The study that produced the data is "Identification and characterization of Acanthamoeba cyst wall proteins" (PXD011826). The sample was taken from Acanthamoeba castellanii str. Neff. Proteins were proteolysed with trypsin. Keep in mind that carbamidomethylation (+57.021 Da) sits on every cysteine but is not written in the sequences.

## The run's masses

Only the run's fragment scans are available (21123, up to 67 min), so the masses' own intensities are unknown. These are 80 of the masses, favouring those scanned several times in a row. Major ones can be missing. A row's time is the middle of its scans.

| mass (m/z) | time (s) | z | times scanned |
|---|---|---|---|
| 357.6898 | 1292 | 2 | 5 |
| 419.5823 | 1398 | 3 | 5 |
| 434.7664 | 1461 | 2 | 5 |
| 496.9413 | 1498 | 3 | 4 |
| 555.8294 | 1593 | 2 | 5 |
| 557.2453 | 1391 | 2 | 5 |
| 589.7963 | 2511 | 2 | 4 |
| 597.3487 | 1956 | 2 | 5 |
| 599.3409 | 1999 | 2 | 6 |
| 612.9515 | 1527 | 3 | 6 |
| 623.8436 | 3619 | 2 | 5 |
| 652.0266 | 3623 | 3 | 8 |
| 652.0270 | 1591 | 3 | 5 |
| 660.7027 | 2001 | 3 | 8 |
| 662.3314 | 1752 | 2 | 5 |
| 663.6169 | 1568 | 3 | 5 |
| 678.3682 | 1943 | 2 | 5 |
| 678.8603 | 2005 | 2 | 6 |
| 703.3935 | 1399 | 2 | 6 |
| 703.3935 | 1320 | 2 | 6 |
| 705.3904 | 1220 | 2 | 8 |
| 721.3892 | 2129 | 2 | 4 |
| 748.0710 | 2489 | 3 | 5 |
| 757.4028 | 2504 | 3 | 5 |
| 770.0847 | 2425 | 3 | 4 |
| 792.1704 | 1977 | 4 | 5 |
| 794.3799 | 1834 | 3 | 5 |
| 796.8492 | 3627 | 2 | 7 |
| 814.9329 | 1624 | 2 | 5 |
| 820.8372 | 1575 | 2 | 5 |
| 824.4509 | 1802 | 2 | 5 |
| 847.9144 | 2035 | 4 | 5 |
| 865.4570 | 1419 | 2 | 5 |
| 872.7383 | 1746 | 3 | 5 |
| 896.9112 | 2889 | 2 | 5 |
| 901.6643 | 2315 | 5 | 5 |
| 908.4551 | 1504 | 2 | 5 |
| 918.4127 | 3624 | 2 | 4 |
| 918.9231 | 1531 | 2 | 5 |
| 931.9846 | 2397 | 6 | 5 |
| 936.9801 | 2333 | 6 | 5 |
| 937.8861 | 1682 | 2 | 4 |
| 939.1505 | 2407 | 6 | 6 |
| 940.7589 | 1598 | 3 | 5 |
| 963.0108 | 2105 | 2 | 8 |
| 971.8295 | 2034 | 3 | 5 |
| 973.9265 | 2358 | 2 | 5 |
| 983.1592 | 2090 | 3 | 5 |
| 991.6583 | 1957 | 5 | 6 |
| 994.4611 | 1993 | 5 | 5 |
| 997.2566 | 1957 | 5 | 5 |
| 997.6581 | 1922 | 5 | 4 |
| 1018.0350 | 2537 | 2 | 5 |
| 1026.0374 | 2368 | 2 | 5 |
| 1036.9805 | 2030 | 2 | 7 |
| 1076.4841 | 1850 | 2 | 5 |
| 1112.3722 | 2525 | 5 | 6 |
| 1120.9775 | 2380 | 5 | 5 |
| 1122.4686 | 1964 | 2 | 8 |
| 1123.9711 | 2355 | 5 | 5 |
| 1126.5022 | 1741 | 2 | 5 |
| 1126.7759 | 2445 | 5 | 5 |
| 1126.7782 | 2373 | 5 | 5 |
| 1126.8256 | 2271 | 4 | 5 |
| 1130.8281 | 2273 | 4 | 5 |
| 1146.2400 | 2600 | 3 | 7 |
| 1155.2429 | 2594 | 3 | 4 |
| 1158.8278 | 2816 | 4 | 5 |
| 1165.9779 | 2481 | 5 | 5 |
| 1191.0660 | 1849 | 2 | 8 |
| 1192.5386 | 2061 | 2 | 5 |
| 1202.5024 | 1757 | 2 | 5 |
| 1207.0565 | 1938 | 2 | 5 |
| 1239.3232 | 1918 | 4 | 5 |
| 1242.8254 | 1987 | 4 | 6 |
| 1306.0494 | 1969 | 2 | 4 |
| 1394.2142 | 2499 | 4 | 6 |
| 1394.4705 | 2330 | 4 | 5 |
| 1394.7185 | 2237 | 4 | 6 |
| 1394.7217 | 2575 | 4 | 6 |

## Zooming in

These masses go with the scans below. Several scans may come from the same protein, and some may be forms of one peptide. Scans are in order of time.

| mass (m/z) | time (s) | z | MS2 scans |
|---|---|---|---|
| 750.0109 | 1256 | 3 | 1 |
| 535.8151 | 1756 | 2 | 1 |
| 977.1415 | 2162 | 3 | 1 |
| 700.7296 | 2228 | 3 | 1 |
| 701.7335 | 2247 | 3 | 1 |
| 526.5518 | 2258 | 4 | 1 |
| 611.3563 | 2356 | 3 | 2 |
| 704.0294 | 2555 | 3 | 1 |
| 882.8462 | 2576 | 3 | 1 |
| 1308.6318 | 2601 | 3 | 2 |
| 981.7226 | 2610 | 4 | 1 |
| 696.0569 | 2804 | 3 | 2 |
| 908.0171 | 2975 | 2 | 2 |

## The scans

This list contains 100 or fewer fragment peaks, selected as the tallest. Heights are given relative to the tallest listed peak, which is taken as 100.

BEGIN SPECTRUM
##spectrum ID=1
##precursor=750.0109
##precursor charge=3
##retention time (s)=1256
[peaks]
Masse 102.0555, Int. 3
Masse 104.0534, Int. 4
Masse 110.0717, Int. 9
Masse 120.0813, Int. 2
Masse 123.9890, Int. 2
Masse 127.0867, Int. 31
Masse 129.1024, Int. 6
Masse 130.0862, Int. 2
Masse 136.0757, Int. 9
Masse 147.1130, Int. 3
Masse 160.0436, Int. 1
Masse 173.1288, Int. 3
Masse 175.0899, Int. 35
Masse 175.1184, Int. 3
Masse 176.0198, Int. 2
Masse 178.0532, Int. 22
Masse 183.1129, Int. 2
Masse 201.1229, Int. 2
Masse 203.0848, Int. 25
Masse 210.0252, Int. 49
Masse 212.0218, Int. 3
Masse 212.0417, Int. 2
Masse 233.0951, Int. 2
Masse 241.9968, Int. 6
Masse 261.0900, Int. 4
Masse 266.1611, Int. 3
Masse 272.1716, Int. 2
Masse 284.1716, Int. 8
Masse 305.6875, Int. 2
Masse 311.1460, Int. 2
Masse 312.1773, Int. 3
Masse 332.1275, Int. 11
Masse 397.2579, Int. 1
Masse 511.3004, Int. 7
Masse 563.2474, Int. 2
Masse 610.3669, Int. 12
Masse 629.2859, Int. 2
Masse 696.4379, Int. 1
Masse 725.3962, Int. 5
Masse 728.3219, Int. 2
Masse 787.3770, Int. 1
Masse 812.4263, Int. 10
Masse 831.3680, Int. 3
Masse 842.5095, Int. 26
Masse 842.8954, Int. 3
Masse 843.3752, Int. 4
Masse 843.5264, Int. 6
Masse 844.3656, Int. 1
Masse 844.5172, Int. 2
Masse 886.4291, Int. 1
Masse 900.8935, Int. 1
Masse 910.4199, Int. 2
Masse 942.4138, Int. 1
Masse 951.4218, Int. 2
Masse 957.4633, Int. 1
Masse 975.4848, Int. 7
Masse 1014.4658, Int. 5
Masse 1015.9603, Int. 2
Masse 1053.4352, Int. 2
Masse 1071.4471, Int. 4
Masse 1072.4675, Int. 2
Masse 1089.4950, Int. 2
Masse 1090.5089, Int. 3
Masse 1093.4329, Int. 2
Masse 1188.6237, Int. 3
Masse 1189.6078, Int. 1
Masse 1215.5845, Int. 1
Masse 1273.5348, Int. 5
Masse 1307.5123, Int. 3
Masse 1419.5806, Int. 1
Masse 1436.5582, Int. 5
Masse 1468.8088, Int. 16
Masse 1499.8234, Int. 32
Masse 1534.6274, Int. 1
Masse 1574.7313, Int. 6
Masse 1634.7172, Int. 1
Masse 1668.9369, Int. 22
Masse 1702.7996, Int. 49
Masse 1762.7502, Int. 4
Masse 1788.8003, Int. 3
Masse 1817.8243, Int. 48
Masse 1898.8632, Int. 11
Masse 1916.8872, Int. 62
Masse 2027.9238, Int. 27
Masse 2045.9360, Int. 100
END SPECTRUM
Possible peptides: {"AMEVDERPTEDYSDVGGLHK": "very strong, 99%"}
Assignments: 147.1130 [y1] | 284.1716 [y2] | 397.2579 [y3] | 511.3004 [y5] | 610.3669 [y6] | 305.6875 [y6²⁺] | 725.3962 [y7] | 812.4263 [y8] | 975.4848 [y9] | 1090.5089 [y10] | 787.3770 [y14²⁺] | 1702.7996 [y15] | 1817.8243 [y16] | 1916.8872 [y17] | 2045.9360 [y18] | 203.0848 [b2] | 332.1275 [b3] | 831.3680 [b7] | 1273.5348 [b11] | 129.1024 [y1-H2O] | 130.0862 [y1-NH3] | 266.1611 [y2-H2O] | 842.8954 [y15-H2O²⁺] | 900.8935 [y16-NH3²⁺] | 1898.8632 [y17-H2O] | 2027.9238 [y18-H2O] | 1014.4658 [y18-H2O²⁺] | 910.4199 [b8-H2O] | 1419.5806 [b12-NH3] | 175.0899 [a2] | 233.0951 [internal-ME-CO] | 261.0900 [internal-ME] | 102.0555 [imm(E)] | 104.0534 [imm(M)] | 110.0717 [imm(H)] | 136.0757 [imm(Y)]

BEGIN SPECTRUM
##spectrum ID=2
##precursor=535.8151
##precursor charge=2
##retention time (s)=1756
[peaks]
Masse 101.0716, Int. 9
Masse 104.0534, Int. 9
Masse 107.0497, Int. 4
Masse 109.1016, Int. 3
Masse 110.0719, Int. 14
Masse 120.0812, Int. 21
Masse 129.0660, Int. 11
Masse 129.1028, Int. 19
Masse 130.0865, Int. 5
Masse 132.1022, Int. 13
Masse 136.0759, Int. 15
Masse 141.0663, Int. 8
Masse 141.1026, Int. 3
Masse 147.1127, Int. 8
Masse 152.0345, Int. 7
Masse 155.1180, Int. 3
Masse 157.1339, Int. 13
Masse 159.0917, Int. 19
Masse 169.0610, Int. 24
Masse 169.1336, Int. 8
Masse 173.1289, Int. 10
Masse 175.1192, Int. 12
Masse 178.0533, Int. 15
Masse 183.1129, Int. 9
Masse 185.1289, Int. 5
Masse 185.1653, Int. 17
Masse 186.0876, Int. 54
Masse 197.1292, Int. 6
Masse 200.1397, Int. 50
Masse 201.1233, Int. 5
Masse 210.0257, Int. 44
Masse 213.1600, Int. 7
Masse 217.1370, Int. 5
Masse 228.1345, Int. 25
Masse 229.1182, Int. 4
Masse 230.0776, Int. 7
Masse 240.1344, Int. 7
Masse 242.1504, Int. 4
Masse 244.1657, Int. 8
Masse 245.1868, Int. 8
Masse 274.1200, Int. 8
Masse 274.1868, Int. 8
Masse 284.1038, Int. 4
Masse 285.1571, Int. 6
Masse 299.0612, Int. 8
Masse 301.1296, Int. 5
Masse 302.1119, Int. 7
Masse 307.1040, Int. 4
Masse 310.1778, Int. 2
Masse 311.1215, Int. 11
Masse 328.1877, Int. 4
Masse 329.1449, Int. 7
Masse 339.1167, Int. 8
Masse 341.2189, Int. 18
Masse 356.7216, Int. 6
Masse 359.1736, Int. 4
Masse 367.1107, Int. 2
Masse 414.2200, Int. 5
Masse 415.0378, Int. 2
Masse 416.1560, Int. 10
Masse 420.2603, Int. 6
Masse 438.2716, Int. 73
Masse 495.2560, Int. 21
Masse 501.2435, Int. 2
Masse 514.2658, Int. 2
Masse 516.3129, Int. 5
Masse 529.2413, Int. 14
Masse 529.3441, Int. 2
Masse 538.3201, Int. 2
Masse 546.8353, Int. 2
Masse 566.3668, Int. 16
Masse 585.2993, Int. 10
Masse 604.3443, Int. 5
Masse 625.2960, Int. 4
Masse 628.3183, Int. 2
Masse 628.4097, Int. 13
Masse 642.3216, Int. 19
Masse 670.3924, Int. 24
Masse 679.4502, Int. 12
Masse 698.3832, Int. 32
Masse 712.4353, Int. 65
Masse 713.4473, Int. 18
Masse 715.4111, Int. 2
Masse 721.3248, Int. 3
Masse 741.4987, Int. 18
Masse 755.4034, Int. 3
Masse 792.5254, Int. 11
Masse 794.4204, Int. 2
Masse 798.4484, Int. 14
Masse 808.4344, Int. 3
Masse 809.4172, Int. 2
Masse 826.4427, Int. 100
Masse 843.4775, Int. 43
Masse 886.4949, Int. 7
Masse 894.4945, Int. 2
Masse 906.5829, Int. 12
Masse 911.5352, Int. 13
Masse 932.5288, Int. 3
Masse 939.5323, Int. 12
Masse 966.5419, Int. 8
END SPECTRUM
Possible peptides: {"ALDREIQIL": "strong, 95%"}
Assignments: 132.1022 [y1] | 245.1868 [y2] | 886.4949 [y7] | 185.1289 [b2] | 585.2993 [b5] | 698.3832 [b6] | 826.4427 [b7] | 939.5323 [b8] | 808.4344 [b7-H2O] | 809.4172 [b7-NH3] | 157.1339 [a2] | 670.3924 [a6] | 798.4484 [a7] | 911.5352 [a8] | 101.0716 [imm(Q)]

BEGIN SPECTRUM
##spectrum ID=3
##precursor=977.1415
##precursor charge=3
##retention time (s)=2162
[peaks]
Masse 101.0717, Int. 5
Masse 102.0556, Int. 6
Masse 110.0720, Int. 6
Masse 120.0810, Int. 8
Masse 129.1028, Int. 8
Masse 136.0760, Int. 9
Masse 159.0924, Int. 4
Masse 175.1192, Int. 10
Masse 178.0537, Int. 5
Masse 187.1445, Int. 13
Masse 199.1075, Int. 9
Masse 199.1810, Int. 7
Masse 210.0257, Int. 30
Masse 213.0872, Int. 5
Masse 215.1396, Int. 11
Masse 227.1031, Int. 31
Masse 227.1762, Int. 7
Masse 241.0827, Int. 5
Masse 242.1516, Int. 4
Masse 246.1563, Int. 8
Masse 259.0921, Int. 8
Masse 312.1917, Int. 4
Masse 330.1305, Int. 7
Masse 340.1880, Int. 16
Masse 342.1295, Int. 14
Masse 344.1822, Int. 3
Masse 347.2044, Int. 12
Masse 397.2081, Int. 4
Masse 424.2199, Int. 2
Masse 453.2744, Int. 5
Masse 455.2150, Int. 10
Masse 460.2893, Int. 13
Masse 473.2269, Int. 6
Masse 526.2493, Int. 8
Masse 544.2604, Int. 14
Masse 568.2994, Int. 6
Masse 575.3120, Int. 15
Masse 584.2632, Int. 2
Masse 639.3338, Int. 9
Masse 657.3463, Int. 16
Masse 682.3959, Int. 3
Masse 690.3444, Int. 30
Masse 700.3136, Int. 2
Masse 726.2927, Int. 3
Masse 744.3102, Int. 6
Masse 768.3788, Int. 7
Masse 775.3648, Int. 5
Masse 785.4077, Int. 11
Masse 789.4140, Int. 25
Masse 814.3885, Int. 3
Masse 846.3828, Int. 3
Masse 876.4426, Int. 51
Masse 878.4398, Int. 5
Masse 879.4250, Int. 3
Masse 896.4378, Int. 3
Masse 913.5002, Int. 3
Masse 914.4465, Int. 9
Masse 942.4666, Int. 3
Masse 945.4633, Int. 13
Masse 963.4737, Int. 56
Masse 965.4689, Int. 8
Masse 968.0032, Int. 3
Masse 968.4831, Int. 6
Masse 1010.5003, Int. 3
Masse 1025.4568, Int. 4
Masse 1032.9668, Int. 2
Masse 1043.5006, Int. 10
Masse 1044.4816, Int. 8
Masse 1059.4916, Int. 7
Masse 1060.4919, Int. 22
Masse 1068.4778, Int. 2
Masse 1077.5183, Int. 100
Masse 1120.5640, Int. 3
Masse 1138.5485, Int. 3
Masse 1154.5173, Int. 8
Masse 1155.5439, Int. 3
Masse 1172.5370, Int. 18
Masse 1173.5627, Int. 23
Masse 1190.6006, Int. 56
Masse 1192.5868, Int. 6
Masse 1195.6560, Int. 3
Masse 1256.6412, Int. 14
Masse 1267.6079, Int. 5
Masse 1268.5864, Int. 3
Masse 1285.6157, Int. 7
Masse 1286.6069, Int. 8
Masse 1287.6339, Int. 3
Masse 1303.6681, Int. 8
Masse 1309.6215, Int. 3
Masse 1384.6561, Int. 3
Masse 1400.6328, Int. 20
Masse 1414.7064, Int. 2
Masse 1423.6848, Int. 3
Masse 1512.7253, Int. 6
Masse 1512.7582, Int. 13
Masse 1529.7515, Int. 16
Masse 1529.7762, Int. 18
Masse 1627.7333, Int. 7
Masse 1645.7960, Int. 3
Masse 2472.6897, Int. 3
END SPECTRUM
Possible peptides: {"TLEEALQEEEIDPEILNSSVDDITAR": "very strong, 99%"}
Assignments: 175.1192 [y1] | 246.1563 [y2] | 347.2044 [y3] | 460.2893 [y4] | 575.3120 [y5] | 690.3444 [y6] | 789.4140 [y7] | 876.4426 [y8] | 963.4737 [y9] | 1077.5183 [y10] | 1190.6006 [y11] | 1529.7762 [y14] | 1414.7064 [y25²⁺] | 215.1396 [b2] | 344.1822 [b3] | 473.2269 [b4] | 544.2604 [b5] | 657.3463 [b6] | 785.4077 [b7] | 914.4465 [b8] | 1043.5006 [b9] | 1172.5370 [b10] | 1285.6157 [b11] | 1400.6328 [b12] | 945.4633 [y9-H2O] | 1060.4919 [y10-NH3] | 1173.5627 [y11-NH3] | 1512.7582 [y14-NH3] | 814.3885 [y15-NH3²⁺] | 455.2150 [b4-H2O] | 526.2493 [b5-H2O] | 639.3338 [b6-H2O] | 768.3788 [b7-NH3] | 896.4378 [b8-H2O] | 1154.5173 [b10-H2O] | 1267.6079 [b11-H2O] | 1268.5864 [b11-NH3] | 187.1445 [a2] | 199.1075 [internal-PE-CO] | 199.1810 [internal-IL-CO] | 213.0872 [internal-DP] | 227.1031 [internal-PE] | 227.1762 [internal-IL] | 241.0827 [internal-EE-H2O] | 242.1516 [internal-LQ] | 259.0921 [internal-EE] | 330.1305 [internal-EEA] | 340.1880 [internal-PEI] | 342.1295 [internal-DPE] | 453.2744 [internal-PEIL] | 101.0717 [imm(Q)] | 102.0556 [imm(E)]

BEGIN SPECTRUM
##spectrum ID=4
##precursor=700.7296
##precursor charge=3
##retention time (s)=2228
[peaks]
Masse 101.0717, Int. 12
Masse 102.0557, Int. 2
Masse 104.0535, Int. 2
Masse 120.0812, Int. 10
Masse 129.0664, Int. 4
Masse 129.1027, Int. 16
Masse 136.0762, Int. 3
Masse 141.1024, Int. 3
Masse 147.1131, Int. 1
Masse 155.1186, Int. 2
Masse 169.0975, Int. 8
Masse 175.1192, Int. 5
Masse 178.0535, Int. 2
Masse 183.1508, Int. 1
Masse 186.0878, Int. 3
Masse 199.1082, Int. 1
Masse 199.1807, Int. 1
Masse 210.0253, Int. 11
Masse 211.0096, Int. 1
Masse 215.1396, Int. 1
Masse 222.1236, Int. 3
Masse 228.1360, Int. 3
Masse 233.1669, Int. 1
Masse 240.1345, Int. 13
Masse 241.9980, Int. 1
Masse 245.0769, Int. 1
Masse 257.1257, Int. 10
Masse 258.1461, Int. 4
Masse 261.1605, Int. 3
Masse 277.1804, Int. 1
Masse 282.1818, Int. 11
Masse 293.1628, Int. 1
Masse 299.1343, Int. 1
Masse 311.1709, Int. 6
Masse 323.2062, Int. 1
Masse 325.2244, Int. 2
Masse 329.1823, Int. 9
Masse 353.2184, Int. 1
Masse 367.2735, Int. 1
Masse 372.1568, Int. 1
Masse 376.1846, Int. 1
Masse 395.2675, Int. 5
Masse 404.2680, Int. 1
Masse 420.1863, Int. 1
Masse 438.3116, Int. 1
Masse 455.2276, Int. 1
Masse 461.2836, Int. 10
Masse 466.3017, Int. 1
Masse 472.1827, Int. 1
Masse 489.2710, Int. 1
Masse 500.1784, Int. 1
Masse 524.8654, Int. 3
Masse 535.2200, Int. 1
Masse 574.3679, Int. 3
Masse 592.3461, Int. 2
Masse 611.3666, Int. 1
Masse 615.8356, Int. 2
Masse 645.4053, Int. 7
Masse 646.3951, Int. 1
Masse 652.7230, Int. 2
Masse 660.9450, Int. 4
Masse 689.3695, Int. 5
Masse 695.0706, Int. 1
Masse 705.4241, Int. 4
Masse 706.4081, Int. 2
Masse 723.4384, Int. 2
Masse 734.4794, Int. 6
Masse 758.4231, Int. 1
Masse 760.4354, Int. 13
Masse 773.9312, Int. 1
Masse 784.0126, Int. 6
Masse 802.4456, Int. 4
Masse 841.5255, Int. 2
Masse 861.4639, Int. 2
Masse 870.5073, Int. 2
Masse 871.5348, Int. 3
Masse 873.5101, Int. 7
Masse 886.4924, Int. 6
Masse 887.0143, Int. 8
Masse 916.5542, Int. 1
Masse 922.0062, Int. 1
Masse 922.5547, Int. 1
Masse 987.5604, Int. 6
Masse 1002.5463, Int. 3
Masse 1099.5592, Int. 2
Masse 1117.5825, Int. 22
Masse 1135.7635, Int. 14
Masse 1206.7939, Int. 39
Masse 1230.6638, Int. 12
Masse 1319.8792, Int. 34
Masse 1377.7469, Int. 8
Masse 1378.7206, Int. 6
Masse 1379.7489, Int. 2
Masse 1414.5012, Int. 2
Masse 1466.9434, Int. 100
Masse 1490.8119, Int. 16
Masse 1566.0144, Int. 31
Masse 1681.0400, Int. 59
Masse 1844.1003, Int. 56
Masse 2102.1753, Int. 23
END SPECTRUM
Possible peptides: {"EKAPAIIFIDELDAIGTKR": "very strong, 99%"}
Assignments: 175.1192 [y1] | 404.2680 [y3] | 461.2836 [y4] | 574.3679 [y5] | 645.4053 [y6] | 323.2062 [y6²⁺] | 760.4354 [y7] | 873.5101 [y8] | 1002.5463 [y9] | 1117.5825 [y10] | 1230.6638 [y11] | 615.8356 [y11²⁺] | 1377.7469 [y12] | 689.3695 [y12²⁺] | 1490.8119 [y13] | 802.4456 [y14²⁺] | 886.4924 [y16²⁺] | 922.0062 [y17²⁺] | 258.1461 [b2] | 329.1823 [b3] | 723.4384 [b7] | 870.5073 [b8] | 1099.5592 [y10-H2O] | 240.1345 [b2-H2O] | 311.1709 [b3-H2O] | 592.3461 [b6-H2O] | 705.4241 [b7-H2O] | 706.4081 [b7-NH3] | 353.2184 [b7-H2O²⁺] | 102.0557 [a1] | 282.1818 [internal-PAI] | 376.1846 [internal-FID] | 395.2675 [internal-PAII] | 489.2710 [internal-IFID] | 120.0812 [imm(F)]

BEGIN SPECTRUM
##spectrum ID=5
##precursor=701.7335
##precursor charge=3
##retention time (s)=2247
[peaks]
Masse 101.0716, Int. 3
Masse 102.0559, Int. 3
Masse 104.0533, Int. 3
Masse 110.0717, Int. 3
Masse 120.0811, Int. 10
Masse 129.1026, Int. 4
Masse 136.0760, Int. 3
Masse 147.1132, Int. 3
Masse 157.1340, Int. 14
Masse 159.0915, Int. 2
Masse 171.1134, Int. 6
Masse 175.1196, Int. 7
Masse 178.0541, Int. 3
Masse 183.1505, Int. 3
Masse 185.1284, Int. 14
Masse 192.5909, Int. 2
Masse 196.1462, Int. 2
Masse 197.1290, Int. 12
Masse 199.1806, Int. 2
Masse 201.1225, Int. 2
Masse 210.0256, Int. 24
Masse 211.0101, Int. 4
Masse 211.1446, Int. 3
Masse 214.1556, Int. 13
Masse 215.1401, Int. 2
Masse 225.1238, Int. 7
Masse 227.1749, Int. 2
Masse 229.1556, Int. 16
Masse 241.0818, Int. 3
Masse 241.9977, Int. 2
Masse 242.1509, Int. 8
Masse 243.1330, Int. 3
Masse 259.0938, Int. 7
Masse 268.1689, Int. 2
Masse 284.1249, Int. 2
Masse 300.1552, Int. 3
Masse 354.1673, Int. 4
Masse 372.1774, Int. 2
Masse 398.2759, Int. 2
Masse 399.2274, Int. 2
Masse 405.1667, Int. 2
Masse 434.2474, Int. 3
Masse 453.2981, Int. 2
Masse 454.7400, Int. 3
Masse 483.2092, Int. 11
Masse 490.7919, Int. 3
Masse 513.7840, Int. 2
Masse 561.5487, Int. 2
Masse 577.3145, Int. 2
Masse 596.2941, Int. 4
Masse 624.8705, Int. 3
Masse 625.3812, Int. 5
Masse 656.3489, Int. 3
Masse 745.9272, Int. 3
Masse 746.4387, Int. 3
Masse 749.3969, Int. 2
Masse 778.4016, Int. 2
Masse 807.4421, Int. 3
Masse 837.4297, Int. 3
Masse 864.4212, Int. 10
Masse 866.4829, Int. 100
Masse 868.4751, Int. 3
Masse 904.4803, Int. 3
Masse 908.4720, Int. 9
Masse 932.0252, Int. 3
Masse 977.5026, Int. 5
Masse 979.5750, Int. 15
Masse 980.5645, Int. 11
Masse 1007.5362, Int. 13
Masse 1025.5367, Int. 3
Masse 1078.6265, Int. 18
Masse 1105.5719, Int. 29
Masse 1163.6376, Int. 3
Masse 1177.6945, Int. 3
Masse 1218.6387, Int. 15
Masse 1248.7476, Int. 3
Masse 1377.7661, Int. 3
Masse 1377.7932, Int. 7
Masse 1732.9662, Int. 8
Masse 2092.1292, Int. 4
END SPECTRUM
Possible peptides: {"QIEELIEAVVLPITHKDR": "very strong, 99%"}
Assignments: 175.1196 [y1] | 656.3489 [y5] | 866.4829 [y7] | 979.5750 [y8] | 1078.6265 [y9] | 1177.6945 [y10] | 1248.7476 [y11] | 624.8705 [y11²⁺] | 1377.7932 [y12] | 745.9272 [y13²⁺] | 1732.9662 [y15] | 242.1509 [b2] | 1025.5367 [b9] | 225.1238 [b2-NH3] | 354.1673 [b3-NH3] | 483.2092 [b4-NH3] | 596.2941 [b5-NH3] | 837.4297 [b7-H2O] | 908.4720 [b8-H2O] | 1007.5362 [b9-H2O] | 101.0716 [a1] | 214.1556 [a2] | 171.1134 [internal-AV] | 183.1505 [internal-LP-CO] | 197.1290 [internal-IT-H2O] | 199.1806 [internal-LI-CO] | 211.1446 [internal-LP] | 215.1401 [internal-IT] | 227.1749 [internal-LI] | 241.0818 [internal-EE-H2O] | 243.1330 [internal-IE] | 259.0938 [internal-EE] | 300.1552 [internal-EAV] | 372.1774 [internal-IEE] | 102.0559 [imm(E)] | 110.0717 [imm(H)]

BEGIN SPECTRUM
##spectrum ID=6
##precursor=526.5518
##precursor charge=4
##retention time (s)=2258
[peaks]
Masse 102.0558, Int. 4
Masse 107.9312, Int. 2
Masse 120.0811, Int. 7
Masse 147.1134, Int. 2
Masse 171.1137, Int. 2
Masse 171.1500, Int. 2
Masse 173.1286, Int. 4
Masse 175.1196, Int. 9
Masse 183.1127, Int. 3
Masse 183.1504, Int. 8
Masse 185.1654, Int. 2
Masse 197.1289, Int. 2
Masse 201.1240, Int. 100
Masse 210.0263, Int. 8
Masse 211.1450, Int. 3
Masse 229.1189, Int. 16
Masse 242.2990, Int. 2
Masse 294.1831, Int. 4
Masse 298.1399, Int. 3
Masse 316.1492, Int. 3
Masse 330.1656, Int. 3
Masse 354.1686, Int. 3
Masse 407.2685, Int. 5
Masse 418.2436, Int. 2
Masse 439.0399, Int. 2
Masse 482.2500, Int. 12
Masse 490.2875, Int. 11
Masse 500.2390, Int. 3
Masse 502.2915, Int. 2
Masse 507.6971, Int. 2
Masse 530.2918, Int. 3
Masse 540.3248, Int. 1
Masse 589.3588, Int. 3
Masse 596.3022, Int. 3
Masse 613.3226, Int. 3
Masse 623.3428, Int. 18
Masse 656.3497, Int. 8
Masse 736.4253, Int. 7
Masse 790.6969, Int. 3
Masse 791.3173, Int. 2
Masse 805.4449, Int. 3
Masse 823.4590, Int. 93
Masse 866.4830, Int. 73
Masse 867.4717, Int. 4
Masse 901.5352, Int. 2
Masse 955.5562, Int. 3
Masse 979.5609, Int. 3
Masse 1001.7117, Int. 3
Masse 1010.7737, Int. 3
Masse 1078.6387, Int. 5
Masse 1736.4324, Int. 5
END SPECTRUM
The same neutral mass as scan 5, in a different charge state and at about the same time. Shared peaks include scan 5's y1, y5, y7, y8 and y9.
Possible peptides: {"QIEELIEAVVLPITHKDR": "very strong, 99%"}
Assignments: 175.1196 [y1] | 418.2436 [y3] | 656.3497 [y5] | 866.4830 [y7] | 979.5609 [y8] | 490.2875 [y8²⁺] | 1078.6387 [y9] | 589.3588 [y10²⁺] | 500.2390 [b4] | 613.3226 [b5] | 354.1686 [b3-NH3] | 596.3022 [b5-NH3] | 102.0558 [imm(E)]
Probable second peptide in the scan: DLSLTDLFK, 2+, precursor 526.29. Ions: 147.1134 [y1] | 229.1189 [b2] | 294.1831 [y2] | 316.1492 [b3] | 407.2685 [y3] | 623.3428 [y5] | 736.4253 [y6] | 823.4590 [y7]

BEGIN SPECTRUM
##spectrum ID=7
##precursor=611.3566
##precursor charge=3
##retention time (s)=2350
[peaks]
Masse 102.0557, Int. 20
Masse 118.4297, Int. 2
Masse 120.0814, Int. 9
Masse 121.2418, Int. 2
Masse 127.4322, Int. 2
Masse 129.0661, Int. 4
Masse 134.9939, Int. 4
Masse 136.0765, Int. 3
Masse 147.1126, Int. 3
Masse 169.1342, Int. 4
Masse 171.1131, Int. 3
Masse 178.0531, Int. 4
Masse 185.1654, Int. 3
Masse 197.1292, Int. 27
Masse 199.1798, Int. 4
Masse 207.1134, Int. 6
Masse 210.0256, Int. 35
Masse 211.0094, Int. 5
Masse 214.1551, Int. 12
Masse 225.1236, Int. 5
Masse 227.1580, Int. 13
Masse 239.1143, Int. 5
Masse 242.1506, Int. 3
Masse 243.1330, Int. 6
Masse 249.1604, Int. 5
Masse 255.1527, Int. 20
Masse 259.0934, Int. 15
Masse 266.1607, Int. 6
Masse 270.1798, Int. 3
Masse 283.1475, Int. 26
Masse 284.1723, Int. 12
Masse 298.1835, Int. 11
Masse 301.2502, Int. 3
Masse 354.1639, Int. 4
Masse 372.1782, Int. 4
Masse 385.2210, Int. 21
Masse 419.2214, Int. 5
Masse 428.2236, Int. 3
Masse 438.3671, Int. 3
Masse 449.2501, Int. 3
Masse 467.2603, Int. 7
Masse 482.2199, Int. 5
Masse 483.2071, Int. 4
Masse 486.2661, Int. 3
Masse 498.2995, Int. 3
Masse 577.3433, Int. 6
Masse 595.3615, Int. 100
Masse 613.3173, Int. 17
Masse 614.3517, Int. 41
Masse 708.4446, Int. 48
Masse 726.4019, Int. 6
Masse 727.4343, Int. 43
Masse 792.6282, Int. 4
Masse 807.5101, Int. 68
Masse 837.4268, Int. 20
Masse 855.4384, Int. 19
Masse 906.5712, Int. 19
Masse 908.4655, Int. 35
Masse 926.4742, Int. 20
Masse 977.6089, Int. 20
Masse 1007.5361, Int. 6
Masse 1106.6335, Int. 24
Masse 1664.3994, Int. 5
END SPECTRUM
Compared with scan 6, this peptide measures about 271.13 Da lighter. The peaks in common include that scan's b5. Moved by the same mass: scan 6's y3 to 147.1126 (y1 here), y5 to 385.2210 (y3 here), y7 to 595.3615 (y5 here), y8 to 708.4446 (y6 here), y9 to 807.5101 (y7 here).
Possible peptides: {"QIEELIEAVVLPITHK": "very strong, 99%"}
Assignments: 147.1126 [y1] | 284.1723 [y2] | 385.2210 [y3] | 498.2995 [y4] | 595.3615 [y5] | 298.1835 [y5²⁺] | 708.4446 [y6] | 807.5101 [y7] | 906.5712 [y8] | 977.6089 [y9] | 242.1506 [b2] | 613.3173 [b5] | 726.4019 [b6] | 855.4384 [b7] | 926.4742 [b8] | 266.1607 [y2-H2O] | 577.3433 [y5-H2O] | 225.1236 [b2-NH3] | 354.1639 [b3-NH3] | 482.2199 [b4-H2O] | 483.2071 [b4-NH3] | 837.4268 [b7-H2O] | 908.4655 [b8-H2O] | 1007.5361 [b9-H2O] | 214.1551 [a2] | 171.1131 [internal-AV] | 239.1143 [internal-TH] | 243.1330 [internal-IE] | 259.0934 [internal-EE] | 270.1798 [internal-AVV] | 372.1782 [internal-IEE] | 449.2501 [internal-PITH] | 102.0557 [imm(E)]

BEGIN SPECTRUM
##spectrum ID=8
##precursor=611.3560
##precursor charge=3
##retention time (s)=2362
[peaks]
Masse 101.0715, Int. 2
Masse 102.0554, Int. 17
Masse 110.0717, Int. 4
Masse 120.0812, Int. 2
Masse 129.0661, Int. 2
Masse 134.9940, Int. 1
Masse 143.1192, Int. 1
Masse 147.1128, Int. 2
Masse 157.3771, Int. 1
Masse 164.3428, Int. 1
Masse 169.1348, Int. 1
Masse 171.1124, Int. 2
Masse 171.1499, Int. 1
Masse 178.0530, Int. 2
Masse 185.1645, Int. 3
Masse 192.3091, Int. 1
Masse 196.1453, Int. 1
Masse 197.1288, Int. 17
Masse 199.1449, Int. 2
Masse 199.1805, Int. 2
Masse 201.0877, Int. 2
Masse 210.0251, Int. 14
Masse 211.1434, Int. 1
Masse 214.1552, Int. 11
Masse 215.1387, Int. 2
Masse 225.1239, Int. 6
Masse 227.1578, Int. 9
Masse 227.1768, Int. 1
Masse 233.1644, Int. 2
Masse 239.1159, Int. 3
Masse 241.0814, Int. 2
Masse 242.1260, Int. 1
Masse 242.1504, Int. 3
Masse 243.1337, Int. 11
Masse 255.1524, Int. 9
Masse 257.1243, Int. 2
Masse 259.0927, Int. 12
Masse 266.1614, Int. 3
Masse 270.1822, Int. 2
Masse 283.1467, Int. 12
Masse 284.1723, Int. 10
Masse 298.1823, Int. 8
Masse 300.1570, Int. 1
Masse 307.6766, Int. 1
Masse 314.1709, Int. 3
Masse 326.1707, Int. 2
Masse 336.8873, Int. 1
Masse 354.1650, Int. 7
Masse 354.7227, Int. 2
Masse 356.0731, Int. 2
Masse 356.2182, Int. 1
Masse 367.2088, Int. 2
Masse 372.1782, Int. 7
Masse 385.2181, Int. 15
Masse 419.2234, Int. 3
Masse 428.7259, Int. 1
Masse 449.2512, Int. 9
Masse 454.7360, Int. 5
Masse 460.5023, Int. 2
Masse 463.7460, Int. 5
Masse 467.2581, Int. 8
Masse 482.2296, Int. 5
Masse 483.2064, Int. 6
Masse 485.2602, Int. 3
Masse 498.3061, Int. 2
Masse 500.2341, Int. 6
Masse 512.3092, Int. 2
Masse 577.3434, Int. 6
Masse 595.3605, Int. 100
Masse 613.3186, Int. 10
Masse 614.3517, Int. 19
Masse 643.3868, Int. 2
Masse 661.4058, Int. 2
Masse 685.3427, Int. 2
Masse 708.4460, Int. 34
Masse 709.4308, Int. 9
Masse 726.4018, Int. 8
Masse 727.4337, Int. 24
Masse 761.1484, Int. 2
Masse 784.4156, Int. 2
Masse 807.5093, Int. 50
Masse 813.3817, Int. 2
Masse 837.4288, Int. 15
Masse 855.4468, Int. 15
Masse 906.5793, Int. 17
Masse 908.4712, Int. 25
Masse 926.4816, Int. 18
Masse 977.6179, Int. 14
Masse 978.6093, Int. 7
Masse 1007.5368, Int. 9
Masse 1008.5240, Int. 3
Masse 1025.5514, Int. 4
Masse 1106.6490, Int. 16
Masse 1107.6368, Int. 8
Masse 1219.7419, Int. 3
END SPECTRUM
Same precursor as scan 7 and at about the same time. The peaks in common include scan 7's y3, y4, y5, y5²⁺, y6, y7, y8 and y9.
Possible peptides: {"QIEELIEAVVLPITHK": "very strong, 99%"}
Assignments: 147.1128 [y1] | 284.1723 [y2] | 385.2181 [y3] | 498.3061 [y4] | 595.3605 [y5] | 298.1823 [y5²⁺] | 708.4460 [y6] | 354.7227 [y6²⁺] | 807.5093 [y7] | 906.5793 [y8] | 977.6179 [y9] | 1106.6490 [y10] | 1219.7419 [y11] | 242.1504 [b2] | 500.2341 [b4] | 613.3186 [b5] | 726.4018 [b6] | 855.4468 [b7] | 926.4816 [b8] | 1025.5514 [b9] | 266.1614 [y2-H2O] | 367.2088 [y3-H2O] | 577.3434 [y5-H2O] | 225.1239 [b2-NH3] | 354.1650 [b3-NH3] | 482.2296 [b4-H2O] | 483.2064 [b4-NH3] | 837.4288 [b7-H2O] | 908.4712 [b8-H2O] | 1007.5368 [b9-H2O] | 1008.5240 [b9-NH3] | 101.0715 [a1] | 214.1552 [a2] | 143.1192 [internal-AV-CO] | 171.1124 [internal-AV] | 171.1499 [internal-VV-CO] | 197.1288 [internal-IT-H2O] | 199.1449 [internal-VV] | 199.1805 [internal-LI-CO] | 201.0877 [internal-EA] | 211.1434 [internal-LP] | 215.1387 [internal-IT] | 227.1768 [internal-LI] | 239.1159 [internal-TH] | 241.0814 [internal-EE-H2O] | 243.1337 [internal-IE] | 259.0927 [internal-EE] | 270.1822 [internal-AVV] | 300.1570 [internal-EAV] | 314.1709 [internal-IEA] | 356.2182 [internal-ELI] | 372.1782 [internal-IEE] | 449.2512 [internal-PITH] | 485.2602 [internal-IEEL] | 102.0554 [imm(E)] | 110.0717 [imm(H)]

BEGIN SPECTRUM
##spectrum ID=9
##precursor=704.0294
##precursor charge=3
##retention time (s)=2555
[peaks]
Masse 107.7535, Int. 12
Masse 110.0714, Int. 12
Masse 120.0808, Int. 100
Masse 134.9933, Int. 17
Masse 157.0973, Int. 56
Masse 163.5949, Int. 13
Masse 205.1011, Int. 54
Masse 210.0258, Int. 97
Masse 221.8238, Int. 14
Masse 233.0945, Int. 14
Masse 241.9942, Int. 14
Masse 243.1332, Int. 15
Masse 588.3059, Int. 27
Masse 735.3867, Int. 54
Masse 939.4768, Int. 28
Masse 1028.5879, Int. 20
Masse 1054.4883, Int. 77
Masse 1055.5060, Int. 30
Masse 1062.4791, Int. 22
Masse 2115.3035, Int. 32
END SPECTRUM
Possible peptides: {"TMLELLNQLDGFSSDLSVK": "strong, 90%"}
Assignments: 735.3867 [y7] | 939.4768 [y9] | 233.0945 [b2] | 588.3059 [b5] | 205.1011 [a2] | 243.1332 [internal-LE] | 120.0808 [imm(F)]

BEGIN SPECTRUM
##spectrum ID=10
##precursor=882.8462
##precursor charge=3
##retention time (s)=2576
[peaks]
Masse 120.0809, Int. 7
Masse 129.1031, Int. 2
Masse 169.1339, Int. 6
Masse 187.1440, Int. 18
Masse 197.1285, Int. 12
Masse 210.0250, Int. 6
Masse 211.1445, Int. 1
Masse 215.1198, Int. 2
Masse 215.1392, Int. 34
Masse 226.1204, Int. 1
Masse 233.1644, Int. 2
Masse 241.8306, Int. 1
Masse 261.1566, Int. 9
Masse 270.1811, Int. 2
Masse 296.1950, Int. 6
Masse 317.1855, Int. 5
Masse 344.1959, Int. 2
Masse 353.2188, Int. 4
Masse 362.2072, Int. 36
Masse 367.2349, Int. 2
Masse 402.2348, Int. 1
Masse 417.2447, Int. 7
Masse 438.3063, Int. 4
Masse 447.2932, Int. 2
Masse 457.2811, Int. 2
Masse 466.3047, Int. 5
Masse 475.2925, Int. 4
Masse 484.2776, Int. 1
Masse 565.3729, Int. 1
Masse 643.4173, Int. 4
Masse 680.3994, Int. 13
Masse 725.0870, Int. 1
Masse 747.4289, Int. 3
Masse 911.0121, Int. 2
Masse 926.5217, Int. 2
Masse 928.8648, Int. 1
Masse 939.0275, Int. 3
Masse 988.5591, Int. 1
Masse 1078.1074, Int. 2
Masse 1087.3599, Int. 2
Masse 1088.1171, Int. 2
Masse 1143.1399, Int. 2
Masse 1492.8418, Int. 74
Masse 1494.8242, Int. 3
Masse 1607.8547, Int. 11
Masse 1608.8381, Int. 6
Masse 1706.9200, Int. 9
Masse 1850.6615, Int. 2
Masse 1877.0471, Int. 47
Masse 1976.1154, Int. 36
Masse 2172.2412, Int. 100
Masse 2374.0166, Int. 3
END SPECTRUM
Possible peptides: {"TIFLPVVGLVDPAELRPADLIGVNK": "very strong, 99%"}
Assignments: 261.1566 [y2] | 417.2447 [y4] | 643.4173 [y6] | 926.5217 [y9] | 1492.8418 [y14] | 1607.8547 [y15] | 1706.9200 [y16] | 1877.0471 [y18] | 939.0275 [y18²⁺] | 1976.1154 [y19] | 988.5591 [y19²⁺] | 2172.2412 [y21] | 215.1392 [b2] | 362.2072 [b3] | 475.2925 [b4] | 129.1031 [y1-H2O] | 1078.1074 [y21-NH3²⁺] | 197.1285 [b2-H2O] | 344.1959 [b3-H2O] | 457.2811 [b4-H2O] | 187.1440 [a2] | 447.2932 [a4] | 211.1445 [internal-LP] | 270.1811 [internal-VGL] | 296.1950 [internal-PVV] | 353.2188 [internal-PVVG] | 466.3047 [internal-PVVGL] | 565.3729 [internal-PVVGLV] | 120.0809 [imm(F)]

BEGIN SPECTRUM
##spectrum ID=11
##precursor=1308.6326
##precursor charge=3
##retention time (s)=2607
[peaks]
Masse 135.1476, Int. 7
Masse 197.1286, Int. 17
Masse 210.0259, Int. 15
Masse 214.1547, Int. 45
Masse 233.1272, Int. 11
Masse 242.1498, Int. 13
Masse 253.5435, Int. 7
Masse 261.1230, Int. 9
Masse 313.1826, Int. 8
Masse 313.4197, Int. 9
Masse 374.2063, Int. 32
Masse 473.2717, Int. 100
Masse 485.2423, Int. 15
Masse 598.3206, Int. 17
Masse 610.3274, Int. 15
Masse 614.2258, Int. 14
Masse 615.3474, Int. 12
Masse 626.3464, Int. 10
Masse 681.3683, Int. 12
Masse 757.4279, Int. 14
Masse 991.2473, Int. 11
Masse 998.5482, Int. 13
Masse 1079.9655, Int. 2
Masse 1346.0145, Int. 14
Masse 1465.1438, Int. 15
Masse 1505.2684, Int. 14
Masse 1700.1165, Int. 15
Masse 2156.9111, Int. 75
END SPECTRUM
Possible peptides: {"QLPYLVANVVELIDAEPEEEEEGSTMELDAHPATGK": "weak, 60%"}
Assignments: 473.2717 [y5] | 610.3274 [y6] | 681.3683 [y7] | 2156.9111 [y20] | 242.1498 [b2] | 615.3474 [b5] | 998.5482 [b9] | 485.2423 [b4-NH3] | 598.3206 [b5-NH3] | 214.1547 [a2] | 233.1272 [internal-PY-CO] | 261.1230 [internal-PY] | 374.2063 [internal-LPY] | 614.2258 [internal-PEEEE]

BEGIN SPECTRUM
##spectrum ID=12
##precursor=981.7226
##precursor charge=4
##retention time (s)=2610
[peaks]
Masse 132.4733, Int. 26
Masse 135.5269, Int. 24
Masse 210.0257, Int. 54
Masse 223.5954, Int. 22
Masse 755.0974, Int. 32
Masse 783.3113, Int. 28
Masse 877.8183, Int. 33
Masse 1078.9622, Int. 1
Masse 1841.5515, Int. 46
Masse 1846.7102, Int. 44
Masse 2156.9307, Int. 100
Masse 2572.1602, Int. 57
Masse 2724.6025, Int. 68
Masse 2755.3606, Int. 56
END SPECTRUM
Possible peptides: {"QLPYLVANVVELIDAEPEEEEEGSTMELDAHPATGK": "weak, 60%"}
Assignments: 2156.9307 [y20] | 1078.9622 [y20²⁺] | 2755.3606 [b25]

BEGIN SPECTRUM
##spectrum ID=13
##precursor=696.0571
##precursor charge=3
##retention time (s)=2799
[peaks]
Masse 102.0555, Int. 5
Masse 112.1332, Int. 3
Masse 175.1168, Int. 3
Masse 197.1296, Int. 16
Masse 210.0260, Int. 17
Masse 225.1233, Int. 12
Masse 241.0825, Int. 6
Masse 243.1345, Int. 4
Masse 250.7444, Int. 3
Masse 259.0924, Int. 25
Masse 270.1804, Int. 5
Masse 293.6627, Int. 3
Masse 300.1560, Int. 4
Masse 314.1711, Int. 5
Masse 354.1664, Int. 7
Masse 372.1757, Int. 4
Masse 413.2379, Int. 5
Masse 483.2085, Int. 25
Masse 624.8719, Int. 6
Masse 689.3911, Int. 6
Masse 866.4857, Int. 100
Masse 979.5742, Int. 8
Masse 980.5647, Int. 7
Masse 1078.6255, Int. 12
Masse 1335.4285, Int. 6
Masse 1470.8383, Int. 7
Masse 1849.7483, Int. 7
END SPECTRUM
Compared with scan 6, the neutral mass is about 17.03 Da lighter. Recurring here: that scan's y1, y7, y8 and y9. Moved by the same mass: scan 6's b4 to 483.2085.
Possible peptides: {"(-17.03)-QIEELIEAVVLPITHKDR": "very strong, 99%"}
Assignments: 175.1168 [y1] | 866.4857 [y7] | 979.5742 [y8] | 1078.6255 [y9] | 624.8719 [y11²⁺] | 689.3911 [y12²⁺] | 225.1233 [b2] | 354.1664 [b3] | 483.2085 [b4] | 197.1296 [a2] | 241.0825 [internal-EE-H2O] | 243.1345 [internal-IE] | 259.0924 [internal-EE] | 270.1804 [internal-AVV] | 300.1560 [internal-EAV] | 314.1711 [internal-IEA] | 372.1757 [internal-IEE] | 413.2379 [internal-IEAV] | 102.0555 [imm(E)]

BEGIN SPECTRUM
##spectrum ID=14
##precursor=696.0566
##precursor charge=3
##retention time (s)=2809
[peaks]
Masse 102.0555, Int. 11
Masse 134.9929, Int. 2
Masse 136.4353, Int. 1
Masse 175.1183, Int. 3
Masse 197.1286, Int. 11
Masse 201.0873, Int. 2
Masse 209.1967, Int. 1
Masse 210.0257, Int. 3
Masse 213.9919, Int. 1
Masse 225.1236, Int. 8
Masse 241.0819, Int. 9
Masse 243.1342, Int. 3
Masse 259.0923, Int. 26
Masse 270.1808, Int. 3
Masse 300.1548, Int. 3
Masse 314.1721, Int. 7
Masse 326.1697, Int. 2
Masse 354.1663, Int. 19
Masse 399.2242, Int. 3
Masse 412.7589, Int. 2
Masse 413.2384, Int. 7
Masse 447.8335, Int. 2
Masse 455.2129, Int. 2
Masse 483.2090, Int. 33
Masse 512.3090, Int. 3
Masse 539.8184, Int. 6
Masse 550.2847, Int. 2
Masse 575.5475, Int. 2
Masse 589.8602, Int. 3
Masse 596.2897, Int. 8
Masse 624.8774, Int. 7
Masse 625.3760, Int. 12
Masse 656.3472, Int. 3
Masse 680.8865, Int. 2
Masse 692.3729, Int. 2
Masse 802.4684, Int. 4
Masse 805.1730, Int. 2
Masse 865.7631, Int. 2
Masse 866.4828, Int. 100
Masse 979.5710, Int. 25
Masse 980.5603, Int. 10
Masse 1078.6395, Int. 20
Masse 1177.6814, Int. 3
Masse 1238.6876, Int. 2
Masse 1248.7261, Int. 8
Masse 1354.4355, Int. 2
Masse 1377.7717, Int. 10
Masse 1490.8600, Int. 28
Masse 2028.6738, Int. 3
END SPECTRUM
The same precursor as scan 13 and at about the same time. Recurring here: that scan's b2, b3, b4, y1, y7, y8, y9 and y11²⁺.
Possible peptides: {"(-17.03)-QIEELIEAVVLPITHKDR": "very strong, 99%"}
Assignments: 175.1183 [y1] | 656.3472 [y5] | 866.4828 [y7] | 979.5710 [y8] | 1078.6395 [y9] | 539.8184 [y9²⁺] | 1248.7261 [y11] | 624.8774 [y11²⁺] | 1377.7717 [y12] | 1490.8600 [y13] | 802.4684 [y14²⁺] | 225.1236 [b2] | 354.1663 [b3] | 483.2090 [b4] | 596.2897 [b5] | 680.8865 [y12-NH3²⁺] | 197.1286 [a2] | 326.1697 [a3] | 455.2129 [a4] | 201.0873 [internal-EA] | 241.0819 [internal-EE-H2O] | 243.1342 [internal-IE] | 259.0923 [internal-EE] | 270.1808 [internal-AVV] | 300.1548 [internal-EAV] | 314.1721 [internal-IEA] | 399.2242 [internal-EAVV] | 413.2384 [internal-IEAV] | 692.3729 [internal-PITHKD] | 102.0555 [imm(E)]

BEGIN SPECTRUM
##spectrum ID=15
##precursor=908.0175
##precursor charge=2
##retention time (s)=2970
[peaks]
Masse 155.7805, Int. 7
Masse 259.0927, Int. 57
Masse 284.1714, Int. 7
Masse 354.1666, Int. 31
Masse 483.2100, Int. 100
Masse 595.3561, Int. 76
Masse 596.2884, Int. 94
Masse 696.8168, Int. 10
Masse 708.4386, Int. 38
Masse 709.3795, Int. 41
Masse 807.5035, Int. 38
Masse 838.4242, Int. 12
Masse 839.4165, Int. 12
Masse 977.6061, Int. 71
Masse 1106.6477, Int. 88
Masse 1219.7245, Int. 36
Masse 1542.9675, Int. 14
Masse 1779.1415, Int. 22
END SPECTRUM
Against scan 8, this peptide measures about 17.03 Da lighter. Shared peaks include scan 8's y2, y5, y6, y7, y9, y10 and y11. Moved by the same mass: scan 8's b4 to 483.2100, b5 to 596.2884, b6 to 709.3795, b7 to 838.4242.
Possible peptides: {"(-17.03)-QIEELIEAVVLPITHK": "very strong, 99%"}
Assignments: 284.1714 [y2] | 595.3561 [y5] | 708.4386 [y6] | 807.5035 [y7] | 977.6061 [y9] | 1106.6477 [y10] | 1219.7245 [y11] | 354.1666 [b3] | 483.2100 [b4] | 596.2884 [b5] | 709.3795 [b6] | 838.4242 [b7] | 259.0927 [internal-EE]

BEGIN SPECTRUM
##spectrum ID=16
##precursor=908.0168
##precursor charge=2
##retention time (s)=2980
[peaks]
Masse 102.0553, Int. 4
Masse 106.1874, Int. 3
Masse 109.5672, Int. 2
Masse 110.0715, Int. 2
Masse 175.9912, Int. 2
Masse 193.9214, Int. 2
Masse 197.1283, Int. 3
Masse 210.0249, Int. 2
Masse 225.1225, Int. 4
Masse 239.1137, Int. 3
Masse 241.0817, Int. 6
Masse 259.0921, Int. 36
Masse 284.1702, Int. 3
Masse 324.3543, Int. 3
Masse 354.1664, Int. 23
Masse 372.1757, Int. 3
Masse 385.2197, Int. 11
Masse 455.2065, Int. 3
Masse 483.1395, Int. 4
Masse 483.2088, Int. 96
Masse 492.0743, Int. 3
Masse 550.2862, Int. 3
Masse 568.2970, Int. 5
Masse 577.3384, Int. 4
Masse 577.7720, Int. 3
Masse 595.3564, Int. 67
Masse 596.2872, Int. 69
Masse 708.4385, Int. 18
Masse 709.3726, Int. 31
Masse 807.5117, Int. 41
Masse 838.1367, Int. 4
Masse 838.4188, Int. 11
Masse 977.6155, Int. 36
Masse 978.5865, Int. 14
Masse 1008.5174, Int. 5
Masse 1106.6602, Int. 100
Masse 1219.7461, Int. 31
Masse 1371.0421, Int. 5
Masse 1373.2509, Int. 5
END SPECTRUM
Same precursor as scan 15 and at about the same time. Shared peaks include scan 15's b7, y2, y5, y6, y7, y9, y10 and y11.
Possible peptides: {"(-17.03)-QIEELIEAVVLPITHK": "very strong, 99%"}
Assignments: 284.1702 [y2] | 385.2197 [y3] | 595.3564 [y5] | 708.4385 [y6] | 807.5117 [y7] | 977.6155 [y9] | 1106.6602 [y10] | 1219.7461 [y11] | 225.1225 [b2] | 354.1664 [b3] | 483.2088 [b4] | 596.2872 [b5] | 709.3726 [b6] | 838.4188 [b7] | 1008.5174 [b9] | 577.3384 [y5-H2O] | 197.1283 [a2] | 568.2970 [a5] | 239.1137 [internal-TH] | 241.0817 [internal-EE-H2O] | 259.0921 [internal-EE] | 372.1757 [internal-IEE] | 102.0553 [imm(E)] | 110.0715 [imm(H)]

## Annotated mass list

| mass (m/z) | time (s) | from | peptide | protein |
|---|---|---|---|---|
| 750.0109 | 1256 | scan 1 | AMEVDERPTEDYSDVGGLHK | 26S protease regulatory subunit 6a, putative (L8GQP5) |
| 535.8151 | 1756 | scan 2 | ALDREIQIL | 26S protease regulatory subunit 6a, putative (L8GQP5) |
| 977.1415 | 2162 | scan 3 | TLEEALQEEEIDPEILNSSVDDITAR | 26S protease regulatory subunit 6a, putative (L8GQP5) |
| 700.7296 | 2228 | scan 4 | EKAPAIIFIDELDAIGTKR | 26S protease regulatory subunit 6a, putative (L8GQP5) |
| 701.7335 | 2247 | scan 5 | QIEELIEAVVLPITHKDR | 26S protease regulatory subunit 6a, putative (L8GQP5) |
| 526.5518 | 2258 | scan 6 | QIEELIEAVVLPITHKDR | 26S protease regulatory subunit 6a, putative (L8GQP5) |
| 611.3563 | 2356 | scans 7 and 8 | QIEELIEAVVLPITHK | 26S protease regulatory subunit 6a, putative (L8GQP5) |
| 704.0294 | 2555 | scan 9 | TMLELLNQLDGFSSDLSVK | 26S protease regulatory subunit 6a, putative (L8GQP5) |
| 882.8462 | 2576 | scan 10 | TIFLPVVGLVDPAELRPADLIGVNK | 26S protease regulatory subunit 6a, putative (L8GQP5) |
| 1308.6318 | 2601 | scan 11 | QLPYLVANVVELIDAEPEEEEEGSTMELDAHPATGK (uncertain) | 26S protease regulatory subunit 6a, putative (L8GQP5), if the peptide is right |
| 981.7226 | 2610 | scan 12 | QLPYLVANVVELIDAEPEEEEEGSTMELDAHPATGK (uncertain) | 26S protease regulatory subunit 6a, putative (L8GQP5), if the peptide is right |
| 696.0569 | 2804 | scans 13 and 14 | (-17.03)-QIEELIEAVVLPITHKDR | 26S protease regulatory subunit 6a, putative (L8GQP5) |
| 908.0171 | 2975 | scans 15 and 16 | (-17.03)-QIEELIEAVVLPITHK | 26S protease regulatory subunit 6a, putative (L8GQP5) |

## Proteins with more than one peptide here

- Scans 1, 2, 3, 4, 5, 6, 7, 8, 9, 10, 13, 14, 15 and 16: 8 peptides of 26S protease regulatory subunit 6a, putative (ACA1_341090, L8GQP5). These scans cover residues 16-41, 44-52, 128-152, 171-208, 274-292 and 306-324 of its 436 residues. Scans 11 and 12 may belong here too.